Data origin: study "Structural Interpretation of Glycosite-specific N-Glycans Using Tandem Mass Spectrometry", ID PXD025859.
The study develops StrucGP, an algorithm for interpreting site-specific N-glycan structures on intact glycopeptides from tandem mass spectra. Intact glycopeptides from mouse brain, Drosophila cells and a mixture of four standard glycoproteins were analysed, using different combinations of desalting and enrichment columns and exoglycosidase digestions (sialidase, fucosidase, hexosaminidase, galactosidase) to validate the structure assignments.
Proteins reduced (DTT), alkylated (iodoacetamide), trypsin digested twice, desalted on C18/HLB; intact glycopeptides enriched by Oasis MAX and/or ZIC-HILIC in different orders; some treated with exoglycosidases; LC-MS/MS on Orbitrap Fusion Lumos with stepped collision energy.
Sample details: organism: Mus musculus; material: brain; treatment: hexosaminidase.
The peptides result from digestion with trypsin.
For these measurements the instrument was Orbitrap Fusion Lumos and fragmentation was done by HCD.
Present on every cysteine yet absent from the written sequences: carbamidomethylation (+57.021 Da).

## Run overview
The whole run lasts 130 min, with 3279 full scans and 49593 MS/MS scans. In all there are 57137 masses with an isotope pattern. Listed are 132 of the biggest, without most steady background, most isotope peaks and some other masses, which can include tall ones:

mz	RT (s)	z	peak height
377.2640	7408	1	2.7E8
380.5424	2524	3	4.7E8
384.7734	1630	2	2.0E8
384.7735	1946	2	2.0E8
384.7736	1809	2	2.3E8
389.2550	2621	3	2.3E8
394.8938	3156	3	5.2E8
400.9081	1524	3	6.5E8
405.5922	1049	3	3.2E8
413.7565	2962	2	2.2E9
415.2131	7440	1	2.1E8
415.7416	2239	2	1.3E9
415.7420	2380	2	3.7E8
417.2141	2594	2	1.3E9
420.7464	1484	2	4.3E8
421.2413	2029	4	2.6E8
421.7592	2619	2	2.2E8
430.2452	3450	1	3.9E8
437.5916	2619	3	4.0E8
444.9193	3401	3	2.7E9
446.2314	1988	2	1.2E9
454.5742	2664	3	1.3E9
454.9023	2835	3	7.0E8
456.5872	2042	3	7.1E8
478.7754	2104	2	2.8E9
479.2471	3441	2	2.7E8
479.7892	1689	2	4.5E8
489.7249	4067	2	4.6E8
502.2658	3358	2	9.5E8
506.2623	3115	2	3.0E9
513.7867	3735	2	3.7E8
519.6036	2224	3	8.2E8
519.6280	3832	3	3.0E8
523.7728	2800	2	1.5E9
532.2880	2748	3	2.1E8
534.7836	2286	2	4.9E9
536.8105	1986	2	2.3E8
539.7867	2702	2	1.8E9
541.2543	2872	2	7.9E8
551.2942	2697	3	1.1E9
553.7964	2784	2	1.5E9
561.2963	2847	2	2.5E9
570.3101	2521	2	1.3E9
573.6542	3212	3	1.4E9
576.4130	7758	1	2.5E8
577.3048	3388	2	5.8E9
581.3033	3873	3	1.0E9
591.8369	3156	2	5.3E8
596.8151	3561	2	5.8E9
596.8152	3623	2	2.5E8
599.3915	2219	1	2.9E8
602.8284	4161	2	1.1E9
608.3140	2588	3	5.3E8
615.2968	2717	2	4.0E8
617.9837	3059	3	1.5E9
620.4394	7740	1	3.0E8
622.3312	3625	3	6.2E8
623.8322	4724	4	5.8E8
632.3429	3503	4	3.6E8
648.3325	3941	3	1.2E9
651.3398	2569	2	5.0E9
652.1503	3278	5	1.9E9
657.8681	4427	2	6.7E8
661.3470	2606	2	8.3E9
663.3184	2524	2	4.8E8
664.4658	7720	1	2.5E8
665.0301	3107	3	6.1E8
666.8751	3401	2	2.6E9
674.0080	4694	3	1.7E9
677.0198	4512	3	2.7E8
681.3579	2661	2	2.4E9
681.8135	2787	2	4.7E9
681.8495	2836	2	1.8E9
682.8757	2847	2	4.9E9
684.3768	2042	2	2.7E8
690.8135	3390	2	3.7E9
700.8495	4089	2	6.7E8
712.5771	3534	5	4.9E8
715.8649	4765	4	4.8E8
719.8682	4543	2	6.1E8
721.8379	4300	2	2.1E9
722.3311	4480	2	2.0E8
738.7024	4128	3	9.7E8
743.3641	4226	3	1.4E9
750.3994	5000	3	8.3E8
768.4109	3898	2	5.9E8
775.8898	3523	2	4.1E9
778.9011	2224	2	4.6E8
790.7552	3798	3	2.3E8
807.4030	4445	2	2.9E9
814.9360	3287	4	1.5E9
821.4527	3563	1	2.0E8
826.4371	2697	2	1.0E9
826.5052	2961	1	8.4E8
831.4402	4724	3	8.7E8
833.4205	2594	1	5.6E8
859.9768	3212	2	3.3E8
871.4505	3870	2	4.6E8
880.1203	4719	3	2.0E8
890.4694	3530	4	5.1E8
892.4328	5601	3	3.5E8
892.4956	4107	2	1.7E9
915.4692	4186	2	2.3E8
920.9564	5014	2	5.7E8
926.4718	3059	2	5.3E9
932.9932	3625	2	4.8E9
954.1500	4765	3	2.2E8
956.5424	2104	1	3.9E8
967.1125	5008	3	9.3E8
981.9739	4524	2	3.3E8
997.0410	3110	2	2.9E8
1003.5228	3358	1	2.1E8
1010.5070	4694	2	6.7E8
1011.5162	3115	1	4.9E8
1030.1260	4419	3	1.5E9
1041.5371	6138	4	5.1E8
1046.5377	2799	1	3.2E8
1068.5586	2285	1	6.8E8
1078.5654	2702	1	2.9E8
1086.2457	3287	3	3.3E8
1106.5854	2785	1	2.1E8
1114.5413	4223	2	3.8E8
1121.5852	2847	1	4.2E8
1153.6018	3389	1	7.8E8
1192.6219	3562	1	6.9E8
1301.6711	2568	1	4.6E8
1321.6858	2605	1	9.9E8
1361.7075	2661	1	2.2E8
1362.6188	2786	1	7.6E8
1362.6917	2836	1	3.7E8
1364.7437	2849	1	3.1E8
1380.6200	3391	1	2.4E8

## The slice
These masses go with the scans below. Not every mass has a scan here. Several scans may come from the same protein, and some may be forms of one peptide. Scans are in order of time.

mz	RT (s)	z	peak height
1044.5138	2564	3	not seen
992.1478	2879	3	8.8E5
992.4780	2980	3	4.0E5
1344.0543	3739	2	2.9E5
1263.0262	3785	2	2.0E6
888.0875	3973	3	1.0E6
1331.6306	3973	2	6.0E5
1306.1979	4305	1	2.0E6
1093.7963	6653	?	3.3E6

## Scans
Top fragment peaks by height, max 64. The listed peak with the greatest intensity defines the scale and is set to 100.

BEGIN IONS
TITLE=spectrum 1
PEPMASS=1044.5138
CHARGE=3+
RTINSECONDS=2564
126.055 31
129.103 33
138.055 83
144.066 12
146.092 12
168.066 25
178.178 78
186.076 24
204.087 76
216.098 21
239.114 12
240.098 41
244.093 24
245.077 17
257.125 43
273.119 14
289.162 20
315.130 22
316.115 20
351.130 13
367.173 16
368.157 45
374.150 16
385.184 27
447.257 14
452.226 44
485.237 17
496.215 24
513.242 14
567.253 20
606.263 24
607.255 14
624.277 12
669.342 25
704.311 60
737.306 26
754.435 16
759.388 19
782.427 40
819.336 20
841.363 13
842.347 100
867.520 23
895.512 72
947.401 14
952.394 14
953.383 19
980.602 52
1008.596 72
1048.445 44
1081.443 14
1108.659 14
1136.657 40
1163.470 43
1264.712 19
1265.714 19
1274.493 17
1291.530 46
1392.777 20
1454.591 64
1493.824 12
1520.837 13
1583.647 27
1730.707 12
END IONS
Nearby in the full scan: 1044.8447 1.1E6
Suggested sequence: RQQQQLLIQQQQQQQQQQPQQ[Deamidated]NHMS isolated at M+1 - weak, 40%; alternatively RQQQQLLIQQQQQQQ[Deamidated]QQQPQQN[Deamidated]HMS - very weak, 15%; alternatively RQQQQLLIQQQQQQQ[Deamidated]QQQPQQ[Deamidated]NHMS - very weak, 5%; alternatively RQQQQLLIQQQQQQQQ[Deamidated]QQPQQ[Deamidated]NHMS - very weak, 5%
Fragment annotation, taking the likeliest candidate:
374.15 → y3
842.35 → y7
669.34 → b5
782.43 → b6
895.51 → b7
1008.60 → b8
1136.66 → b9
1264.71 → b10
1392.78 → b11
1520.84 → b12
952.39 → y8-H2O
953.38 → y8-NH3
1081.44 → y9-NH3
754.44 → a6
867.52 → a7
980.60 → a8
1108.66 → a9
385.18 → internal-QQQ
513.24 → internal-QQQQ
606.26 → internal-PQQ[Deamidated]NH
737.31 → internal-PQQ[Deamidated]NHM
1265.71 → b10 13C

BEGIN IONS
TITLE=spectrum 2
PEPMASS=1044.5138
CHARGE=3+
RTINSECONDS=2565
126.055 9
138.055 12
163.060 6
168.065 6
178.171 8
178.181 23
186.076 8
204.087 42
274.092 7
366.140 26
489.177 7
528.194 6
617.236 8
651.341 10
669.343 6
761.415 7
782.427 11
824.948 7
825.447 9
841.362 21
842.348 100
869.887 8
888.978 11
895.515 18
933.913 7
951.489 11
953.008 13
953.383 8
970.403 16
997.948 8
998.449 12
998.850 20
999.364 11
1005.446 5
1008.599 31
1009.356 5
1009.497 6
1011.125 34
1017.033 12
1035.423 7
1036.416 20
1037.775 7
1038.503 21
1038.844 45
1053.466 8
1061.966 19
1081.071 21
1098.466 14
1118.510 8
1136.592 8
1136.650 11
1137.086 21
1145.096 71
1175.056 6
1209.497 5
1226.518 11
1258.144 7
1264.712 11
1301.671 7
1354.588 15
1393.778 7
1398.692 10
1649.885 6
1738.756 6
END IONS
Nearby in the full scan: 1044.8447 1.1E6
Suggested sequence: RQQQQLLIQQQQQQQQQQPQQN[Deamidated]HMS isolated at M+1 - strong, 90%
Fragment annotation:
489.18 → y4
617.24 → y5
842.35 → y7
970.40 → y8
1098.47 → y9
1226.52 → y10
1354.59 → y11
1738.76 → y14
869.89 → y14²⁺
933.91 → y15²⁺
997.95 → y16²⁺
1061.97 → y17²⁺
1118.51 → y18²⁺
1175.06 → y19²⁺
669.34 → b5
782.43 → b6
895.52 → b7
1008.60 → b8
1136.65 → b9
1264.71 → b10
824.95 → b13²⁺
888.98 → b14²⁺
953.01 → b15²⁺
1017.03 → b16²⁺
1081.07 → b17²⁺
1145.10 → b18²⁺
953.38 → y8-NH3
1209.50 → y10-NH3
1053.47 → y17-NH3²⁺
651.34 → b5-H2O
1136.59 → b18-NH3²⁺
1038.50 → parent-NH3³⁺
825.45 → b13²⁺ 13C
998.45 → y16²⁺ 13C
1038.84 → parent-NH3³⁺ 13C
1137.09 → b18-NH3²⁺ 13C

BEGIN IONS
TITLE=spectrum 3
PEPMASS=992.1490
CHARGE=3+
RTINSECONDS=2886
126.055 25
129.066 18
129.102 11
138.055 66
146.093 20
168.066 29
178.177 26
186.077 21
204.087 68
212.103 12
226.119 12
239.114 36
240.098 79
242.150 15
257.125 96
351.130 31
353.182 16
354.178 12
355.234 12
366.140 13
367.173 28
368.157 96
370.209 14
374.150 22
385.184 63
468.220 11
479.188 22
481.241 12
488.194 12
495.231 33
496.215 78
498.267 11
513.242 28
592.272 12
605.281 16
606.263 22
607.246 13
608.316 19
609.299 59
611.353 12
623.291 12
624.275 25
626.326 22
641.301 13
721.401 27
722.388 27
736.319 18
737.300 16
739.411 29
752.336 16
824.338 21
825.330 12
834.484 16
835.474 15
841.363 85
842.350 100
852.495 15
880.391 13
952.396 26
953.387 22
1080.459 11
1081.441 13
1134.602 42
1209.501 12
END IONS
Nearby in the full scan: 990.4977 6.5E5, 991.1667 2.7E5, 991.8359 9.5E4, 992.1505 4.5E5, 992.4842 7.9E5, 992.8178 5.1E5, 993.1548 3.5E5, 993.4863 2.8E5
Suggested sequence: QQQQLLIQQQQQQQQQQPQQ[Deamidated]NHMS - weak, 50%; alternatively QQQQLLIQQQQQQQQQQPQ[Deamidated]QNHMS - very weak, 25%
These differ only in where the modification sits.
Fragment annotation, taking the likeliest candidate:
374.15 → y3
488.19 → y4
842.35 → y7
257.13 → b2
385.18 → b3
513.24 → b4
626.33 → b5
739.41 → b6
852.50 → b7
824.34 → y7-H2O
952.40 → y8-H2O
953.39 → y8-NH3
1080.46 → y9-H2O
1081.44 → y9-NH3
1209.50 → y10-NH3
239.11 → b2-H2O
240.10 → b2-NH3
367.17 → b3-H2O
368.16 → b3-NH3
495.23 → b4-H2O
496.22 → b4-NH3
608.32 → b5-H2O
609.30 → b5-NH3
721.40 → b6-H2O
722.39 → b6-NH3
834.48 → b7-H2O
835.47 → b7-NH3
226.12 → internal-QP
242.15 → internal-QL
354.18 → internal-QQP
355.23 → internal-QLL
370.21 → internal-QQL
498.27 → internal-QQQL
606.26 → internal-PQQ[Deamidated]NH
737.30 → internal-PQQ[Deamidated]NHM

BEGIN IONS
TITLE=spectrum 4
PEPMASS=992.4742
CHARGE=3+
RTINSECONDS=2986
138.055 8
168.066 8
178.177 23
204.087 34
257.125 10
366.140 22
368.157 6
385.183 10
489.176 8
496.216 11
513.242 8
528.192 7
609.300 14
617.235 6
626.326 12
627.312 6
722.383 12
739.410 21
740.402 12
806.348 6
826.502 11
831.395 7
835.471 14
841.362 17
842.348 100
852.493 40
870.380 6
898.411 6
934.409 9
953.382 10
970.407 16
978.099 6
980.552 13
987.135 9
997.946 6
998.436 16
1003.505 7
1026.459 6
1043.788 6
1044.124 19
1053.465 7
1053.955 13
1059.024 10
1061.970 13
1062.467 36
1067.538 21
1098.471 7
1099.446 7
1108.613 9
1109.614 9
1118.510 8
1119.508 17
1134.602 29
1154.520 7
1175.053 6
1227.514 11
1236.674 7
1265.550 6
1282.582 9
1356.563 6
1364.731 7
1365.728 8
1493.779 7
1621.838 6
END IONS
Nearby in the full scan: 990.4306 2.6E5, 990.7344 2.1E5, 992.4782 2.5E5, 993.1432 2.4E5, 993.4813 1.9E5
Suggested sequence: QQQQLLIQQQQQ[Deamidated]QQQQQPQQN[Deamidated]HMS - very weak, 35%; alternatively QQQQLLIQQQQQQQQ[Deamidated]QQPQQN[Deamidated]HMS - very weak, 25%; alternatively QQQQLLIQQQQQQQQQ[Deamidated]QPQQN[Deamidated]HMS - very weak, 20%; alternatively QQQQLLIQQQQQQ[Deamidated]QQQQPQQN[Deamidated]HMS - very weak, 10%
These differ only in where the modification sits.
Fragment annotation, taking the likeliest candidate:
489.18 → y4
617.24 → y5
842.35 → y7
970.41 → y8
1098.47 → y9
806.35 → y13²⁺
870.38 → y14²⁺
934.41 → y15²⁺
998.44 → y16²⁺
1062.47 → y17²⁺
257.13 → b2
385.18 → b3
513.24 → b4
626.33 → b5
739.41 → b6
852.49 → b7
980.55 → b8
1108.61 → b9
1236.67 → b10
1364.73 → b11
1493.78 → b12
1621.84 → b13
953.38 → y8-NH3
1053.47 → y17-H2O²⁺
1053.96 → y17-NH3²⁺
368.16 → b3-NH3
496.22 → b4-NH3
609.30 → b5-NH3
722.38 → b6-NH3
835.47 → b7-NH3
1109.61 → b9 13C
1365.73 → b11 13C

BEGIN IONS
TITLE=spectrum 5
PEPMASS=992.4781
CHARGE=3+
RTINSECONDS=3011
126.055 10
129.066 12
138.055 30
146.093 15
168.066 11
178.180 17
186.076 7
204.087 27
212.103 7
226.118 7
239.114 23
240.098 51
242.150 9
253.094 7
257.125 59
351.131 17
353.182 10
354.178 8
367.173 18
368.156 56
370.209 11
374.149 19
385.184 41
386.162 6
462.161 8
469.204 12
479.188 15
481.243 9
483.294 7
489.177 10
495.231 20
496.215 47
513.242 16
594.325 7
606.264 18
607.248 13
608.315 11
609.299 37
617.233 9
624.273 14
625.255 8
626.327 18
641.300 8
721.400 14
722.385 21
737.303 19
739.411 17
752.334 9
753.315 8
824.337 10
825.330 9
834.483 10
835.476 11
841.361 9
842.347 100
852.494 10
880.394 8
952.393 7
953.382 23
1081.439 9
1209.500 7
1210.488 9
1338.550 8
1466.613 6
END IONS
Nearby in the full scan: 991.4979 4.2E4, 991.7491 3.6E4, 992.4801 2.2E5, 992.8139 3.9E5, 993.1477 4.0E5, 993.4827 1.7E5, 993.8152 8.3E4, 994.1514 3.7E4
Suggested sequence: QQQQLLIQQQQQQQQQ[Deamidated]QPQQN[Deamidated]HMS - very weak, 25%; alternatively QQQQLLIQQQQQQQQ[Deamidated]QQPQQN[Deamidated]HMS - very weak, 25%; alternatively QQQQLLIQQQQQQQ[Deamidated]QQQPQQN[Deamidated]HMS - very weak, 10%; alternatively QQQQLLIQQQQQQQQQQPQQN[Deamidated]HMS isolated at M+1 - very weak, 5%
Fragment annotation, taking the likeliest candidate:
374.15 → y3
489.18 → y4
617.23 → y5
842.35 → y7
257.13 → b2
385.18 → b3
513.24 → b4
626.33 → b5
739.41 → b6
852.49 → b7
824.34 → y7-H2O
952.39 → y8-H2O
953.38 → y8-NH3
1081.44 → y9-H2O
1209.50 → y10-H2O
1210.49 → y10-NH3
1338.55 → y11-NH3
239.11 → b2-H2O
240.10 → b2-NH3
367.17 → b3-H2O
368.16 → b3-NH3
495.23 → b4-H2O
496.22 → b4-NH3
608.32 → b5-H2O
609.30 → b5-NH3
721.40 → b6-H2O
722.39 → b6-NH3
834.48 → b7-H2O
835.48 → b7-NH3
226.12 → internal-QP
242.15 → internal-QL
253.09 → internal-N[Deamidated]H
354.18 → internal-QPQ
370.21 → internal-QQL
469.20 → internal-PQQN[Deamidated]
483.29 → internal-QQLL
606.26 → internal-PQQN[Deamidated]H
737.30 → internal-PQQN[Deamidated]HM

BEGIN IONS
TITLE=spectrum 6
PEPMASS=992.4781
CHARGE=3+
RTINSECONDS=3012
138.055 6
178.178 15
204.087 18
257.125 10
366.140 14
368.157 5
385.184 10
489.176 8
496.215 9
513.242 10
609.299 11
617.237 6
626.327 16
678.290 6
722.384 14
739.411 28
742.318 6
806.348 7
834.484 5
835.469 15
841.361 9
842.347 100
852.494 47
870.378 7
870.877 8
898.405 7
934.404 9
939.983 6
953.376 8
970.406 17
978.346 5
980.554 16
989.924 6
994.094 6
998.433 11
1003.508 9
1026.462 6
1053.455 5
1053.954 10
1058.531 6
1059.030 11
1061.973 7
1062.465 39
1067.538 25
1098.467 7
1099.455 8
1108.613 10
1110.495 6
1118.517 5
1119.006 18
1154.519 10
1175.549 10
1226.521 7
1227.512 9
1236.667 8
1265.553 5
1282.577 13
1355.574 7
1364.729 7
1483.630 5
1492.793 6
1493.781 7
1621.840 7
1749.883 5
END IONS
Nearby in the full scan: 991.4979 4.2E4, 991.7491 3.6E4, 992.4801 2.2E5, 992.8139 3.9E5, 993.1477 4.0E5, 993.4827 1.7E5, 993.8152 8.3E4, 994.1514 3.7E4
Suggested sequence: QQQQLLIQQQQQQQ[Deamidated]QQQPQQN[Deamidated]HMS - weak, 55%; alternatively QQQQLLIQQQQQQQQ[Deamidated]QQPQQN[Deamidated]HMS - very weak, 25%; alternatively QQQQLLIQQQQQQ[Deamidated]QQQQPQQN[Deamidated]HMS - very weak, 10%; alternatively QQQQLLIQQQQQQQQQ[Deamidated]QPQQN[Deamidated]HMS - very weak, 10%
These differ only in where the modification sits.
Fragment annotation, taking the likeliest candidate:
489.18 → y4
617.24 → y5
842.35 → y7
970.41 → y8
1098.47 → y9
1226.52 → y10
1355.57 → y11
678.29 → y11²⁺
1483.63 → y12
742.32 → y12²⁺
806.35 → y13²⁺
870.38 → y14²⁺
934.40 → y15²⁺
998.43 → y16²⁺
1062.47 → y17²⁺
1119.01 → y18²⁺
1175.55 → y19²⁺
257.13 → b2
385.18 → b3
513.24 → b4
626.33 → b5
739.41 → b6
852.49 → b7
980.55 → b8
1108.61 → b9
1236.67 → b10
1364.73 → b11
1492.79 → b12
1749.88 → b14
953.38 → y8-NH3
989.92 → y16-NH3²⁺
1053.46 → y17-H2O²⁺
1053.95 → y17-NH3²⁺
1110.50 → y18-NH3²⁺
368.16 → b3-NH3
496.22 → b4-NH3
609.30 → b5-NH3
722.38 → b6-NH3
834.48 → b7-H2O
835.47 → b7-NH3
870.88 → y14²⁺ 13C

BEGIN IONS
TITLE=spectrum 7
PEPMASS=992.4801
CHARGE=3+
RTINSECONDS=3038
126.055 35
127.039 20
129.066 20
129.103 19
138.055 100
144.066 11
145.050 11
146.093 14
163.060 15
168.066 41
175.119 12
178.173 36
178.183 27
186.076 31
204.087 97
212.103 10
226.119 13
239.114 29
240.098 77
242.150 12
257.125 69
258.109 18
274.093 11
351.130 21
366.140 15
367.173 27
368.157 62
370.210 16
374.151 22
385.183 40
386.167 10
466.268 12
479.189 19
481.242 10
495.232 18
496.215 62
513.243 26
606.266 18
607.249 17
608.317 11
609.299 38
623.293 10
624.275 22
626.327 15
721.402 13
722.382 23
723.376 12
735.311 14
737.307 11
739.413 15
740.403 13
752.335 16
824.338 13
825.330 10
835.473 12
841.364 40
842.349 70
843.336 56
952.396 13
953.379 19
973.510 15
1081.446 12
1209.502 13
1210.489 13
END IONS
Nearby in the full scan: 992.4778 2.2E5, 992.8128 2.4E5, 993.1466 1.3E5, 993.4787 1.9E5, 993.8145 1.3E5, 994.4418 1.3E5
Suggested sequence: QQQQLLIQQQQQQQQQQPQQN[Deamidated]HMS isolated at M+1 - weak, 40%; alternatively QQQQLLIQQQQQQ[Deamidated]QQQQPQQN[Deamidated]HMS - very weak, 5%; alternatively QQQQLLIQQ[Deamidated]QQQQQQQQPQQN[Deamidated]HMS - very weak, 5%; alternatively QQQQLLIQQQQQ[Deamidated]QQQQQPQQN[Deamidated]HMS - very weak, 5%
Fragment annotation, taking the likeliest candidate:
374.15 → y3
842.35 → y7
257.13 → b2
385.18 → b3
513.24 → b4
626.33 → b5
739.41 → b6
824.34 → y7-H2O
825.33 → y7-NH3
952.40 → y8-H2O
953.38 → y8-NH3
1081.45 → y9-NH3
1209.50 → y10-NH3
239.11 → b2-H2O
240.10 → b2-NH3
367.17 → b3-H2O
368.16 → b3-NH3
495.23 → b4-H2O
496.22 → b4-NH3
608.32 → b5-H2O
609.30 → b5-NH3
721.40 → b6-H2O
722.38 → b6-NH3
835.47 → b7-NH3
226.12 → internal-QP
242.15 → internal-QL
370.21 → internal-QQL
606.27 → internal-PQQN[Deamidated]H
737.31 → internal-PQQN[Deamidated]HM

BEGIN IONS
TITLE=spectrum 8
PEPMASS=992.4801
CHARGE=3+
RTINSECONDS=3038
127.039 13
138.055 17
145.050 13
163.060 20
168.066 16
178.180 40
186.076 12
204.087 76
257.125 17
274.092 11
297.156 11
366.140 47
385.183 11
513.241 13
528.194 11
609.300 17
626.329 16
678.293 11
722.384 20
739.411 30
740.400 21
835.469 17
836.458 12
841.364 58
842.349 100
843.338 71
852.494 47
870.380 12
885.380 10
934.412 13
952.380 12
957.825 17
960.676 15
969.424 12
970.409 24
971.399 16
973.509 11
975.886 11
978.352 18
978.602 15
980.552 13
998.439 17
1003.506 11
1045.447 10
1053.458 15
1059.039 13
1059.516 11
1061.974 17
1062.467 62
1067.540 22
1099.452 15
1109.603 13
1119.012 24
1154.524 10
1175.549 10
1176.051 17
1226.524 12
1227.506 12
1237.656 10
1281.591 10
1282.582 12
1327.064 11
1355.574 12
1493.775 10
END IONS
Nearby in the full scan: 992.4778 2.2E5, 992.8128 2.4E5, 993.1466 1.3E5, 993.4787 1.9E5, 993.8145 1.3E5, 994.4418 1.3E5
Suggested sequence: QQQQLLIQQQQQQQQQ[Deamidated]QPQQN[Deamidated]HMS - moderate, 70%; alternatively QQQQLLIQQQQQQQQQQ[Deamidated]PQQN[Deamidated]HMS - very weak, 10%; alternatively QQQQLLIQQ[Deamidated]QQQQQQQQPQQN[Deamidated]HMS - very weak, 5%
These differ only in where the modification sits.
Fragment annotation, taking the likeliest candidate:
842.35 → y7
970.41 → y8
1099.45 → y9
1227.51 → y10
1355.57 → y11
678.29 → y11²⁺
870.38 → y14²⁺
934.41 → y15²⁺
998.44 → y16²⁺
1062.47 → y17²⁺
1119.01 → y18²⁺
1175.55 → y19²⁺
257.13 → b2
385.18 → b3
513.24 → b4
626.33 → b5
739.41 → b6
852.49 → b7
980.55 → b8
952.38 → y8-H2O
1053.46 → y17-H2O²⁺
609.30 → b5-NH3
722.38 → b6-NH3
835.47 → b7-NH3
1176.05 → y19²⁺ 13C

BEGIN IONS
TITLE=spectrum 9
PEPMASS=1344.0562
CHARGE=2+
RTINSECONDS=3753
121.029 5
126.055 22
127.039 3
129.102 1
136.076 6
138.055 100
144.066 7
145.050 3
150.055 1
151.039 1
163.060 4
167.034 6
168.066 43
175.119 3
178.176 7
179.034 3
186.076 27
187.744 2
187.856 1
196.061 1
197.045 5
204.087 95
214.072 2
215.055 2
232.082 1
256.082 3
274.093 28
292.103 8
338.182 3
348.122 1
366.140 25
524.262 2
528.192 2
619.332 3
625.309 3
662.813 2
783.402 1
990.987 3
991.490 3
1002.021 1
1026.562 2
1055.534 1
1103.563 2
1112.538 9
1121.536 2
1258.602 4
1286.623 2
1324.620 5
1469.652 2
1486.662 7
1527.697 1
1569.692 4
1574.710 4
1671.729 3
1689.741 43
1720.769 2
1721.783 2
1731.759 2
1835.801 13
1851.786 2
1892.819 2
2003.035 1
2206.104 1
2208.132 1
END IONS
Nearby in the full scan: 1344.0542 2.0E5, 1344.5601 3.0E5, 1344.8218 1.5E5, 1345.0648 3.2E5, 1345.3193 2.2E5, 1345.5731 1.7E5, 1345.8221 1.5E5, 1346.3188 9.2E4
Suggested sequence: DSYPDGNITWYR plus an N-glycan near 1200 Da; its composition is open - strong, 90%
Fragment annotation:
175.12 → y1
338.18 → y2
524.26 → y3
625.31 → y4
1121.54 → y9
348.12 → b3-H2O
138.06 → ox HexNAc fragment
144.07 → ox HexNAc fragment
168.07 → ox HexNAc-2H2O
186.08 → ox HexNAc-H2O
204.09 → ox HexNAc
366.14 → ox HexHexNAc
528.19 → ox Hex2HexNAc
1486.66 → Y0
1689.74 → Y1
1835.80 → Y1+Fuc
1892.82 → Y2
136.08 → immonium Y

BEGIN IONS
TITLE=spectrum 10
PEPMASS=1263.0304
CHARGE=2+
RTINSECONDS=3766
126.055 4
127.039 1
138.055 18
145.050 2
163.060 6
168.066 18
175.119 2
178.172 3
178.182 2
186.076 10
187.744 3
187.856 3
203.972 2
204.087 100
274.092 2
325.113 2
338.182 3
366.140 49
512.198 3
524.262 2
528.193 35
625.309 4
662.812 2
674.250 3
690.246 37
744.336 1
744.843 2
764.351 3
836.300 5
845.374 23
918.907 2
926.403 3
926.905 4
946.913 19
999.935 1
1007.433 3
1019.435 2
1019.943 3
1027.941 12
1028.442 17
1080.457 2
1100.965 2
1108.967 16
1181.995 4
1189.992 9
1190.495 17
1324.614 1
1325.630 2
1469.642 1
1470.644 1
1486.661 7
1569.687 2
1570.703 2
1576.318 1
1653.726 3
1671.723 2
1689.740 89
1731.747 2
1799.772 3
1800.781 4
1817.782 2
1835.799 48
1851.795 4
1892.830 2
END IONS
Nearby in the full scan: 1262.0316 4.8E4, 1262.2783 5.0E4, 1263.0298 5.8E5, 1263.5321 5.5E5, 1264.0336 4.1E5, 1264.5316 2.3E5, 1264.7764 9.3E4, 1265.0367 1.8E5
Suggested sequence: DSYPDGNITWYR plus an N-glycan near 1038 Da; its composition is open - strong, 90%
Fragment annotation:
175.12 → y1
338.18 → y2
524.26 → y3
625.31 → y4
138.06 → ox HexNAc fragment
168.07 → ox HexNAc-2H2O
186.08 → ox HexNAc-H2O
204.09 → ox HexNAc
366.14 → ox HexHexNAc
512.20 → ox HexHexNAcFuc
528.19 → ox Hex2HexNAc
845.37 → Y1²⁺
946.91 → Y2²⁺
1019.94 → Y2+Fuc²⁺
1027.94 → Y3²⁺
1108.97 → Y4²⁺
1189.99 → Y5²⁺
1486.66 → Y0
1689.74 → Y1
1835.80 → Y1+Fuc
1892.83 → Y2
1028.44 → Y3²⁺ 13C
1190.50 → Y5²⁺ 13C

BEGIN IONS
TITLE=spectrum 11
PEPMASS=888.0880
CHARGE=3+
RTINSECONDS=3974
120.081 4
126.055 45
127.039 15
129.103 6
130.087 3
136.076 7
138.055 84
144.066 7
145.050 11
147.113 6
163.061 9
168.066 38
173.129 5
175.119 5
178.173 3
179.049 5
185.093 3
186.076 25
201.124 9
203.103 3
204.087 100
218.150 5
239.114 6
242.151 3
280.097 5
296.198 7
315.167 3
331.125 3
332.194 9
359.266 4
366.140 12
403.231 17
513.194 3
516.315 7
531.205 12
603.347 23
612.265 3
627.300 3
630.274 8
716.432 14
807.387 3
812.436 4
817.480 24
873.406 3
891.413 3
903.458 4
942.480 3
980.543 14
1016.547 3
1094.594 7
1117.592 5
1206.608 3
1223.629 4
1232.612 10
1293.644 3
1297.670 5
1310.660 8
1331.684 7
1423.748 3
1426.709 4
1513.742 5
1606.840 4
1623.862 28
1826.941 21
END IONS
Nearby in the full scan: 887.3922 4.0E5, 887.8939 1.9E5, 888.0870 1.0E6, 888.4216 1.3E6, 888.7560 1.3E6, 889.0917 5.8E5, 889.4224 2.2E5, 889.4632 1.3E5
Suggested sequence: LSLSENYTLSIANAK plus an N-glycan near 1038 Da; its composition is open - strong, 90%
Fragment annotation:
147.11 → y1
218.15 → y2
332.19 → y3
403.23 → y4
516.32 → y5
603.35 → y6
716.43 → y7
817.48 → y8
980.54 → y9
1094.59 → y10
1223.63 → y11
1310.66 → y12
1423.75 → y13
201.12 → b2
807.39 → b7
129.10 → y1-H2O
130.09 → y1-NH3
315.17 → y3-NH3
1206.61 → y11-NH3
1293.64 → y12-NH3
296.20 → b3-H2O
627.30 → b6-NH3
891.41 → b8-NH3
173.13 → a2
138.06 → ox HexNAc fragment
144.07 → ox HexNAc fragment
168.07 → ox HexNAc-2H2O
186.08 → ox HexNAc-H2O
204.09 → ox HexNAc
366.14 → ox HexHexNAc
812.44 → Y0²⁺
1623.86 → Y0
1826.94 → Y1
331.13 → internal-SEN
136.08 → immonium Y

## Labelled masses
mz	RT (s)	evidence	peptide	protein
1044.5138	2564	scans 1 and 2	RQQQQLLIQQQQQQQQQQPQQN[Deamidated]HMS isolated at M+1	Lin7a
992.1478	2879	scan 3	QQQQLLIQQQQQQQQQQPQQ[Deamidated]NHMS (uncertain)	Lin7a, if the peptide is right
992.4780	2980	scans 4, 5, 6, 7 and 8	QQQQLLIQQQQQQQQQ[Deamidated]QPQQN[Deamidated]HMS (site uncertain)	Lin7a
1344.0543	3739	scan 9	DSYPDGNITWYR, glycosylated (about 1200 Da of glycan, composition uncertain)	Alcam
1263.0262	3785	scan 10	DSYPDGNITWYR with an N-glycan of about 1038 Da, composition not settled	Alcam
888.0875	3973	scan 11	LSLSENYTLSIANAK with an N-glycan of about 1038 Da, composition not settled	Alcam
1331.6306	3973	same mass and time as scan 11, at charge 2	LSLSENYTLSIANAK plus an N-glycan near 1038 Da; its composition is open	Alcam
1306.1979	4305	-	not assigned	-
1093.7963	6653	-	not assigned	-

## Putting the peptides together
- Scans 2, 4, 6 and 8: 2 peptides of Protein lin-7 homolog A (Lin7a, Q8JZS0). These scans cover residues 209-233 of its 233 residues. Scans 1, 3, 5 and 7 may belong here too.
- Scans 9, 10 and 11: 2 peptides of CD166 antigen (Alcam, Q61490). These scans cover residues 90-104 and 161-172 of its 583 residues.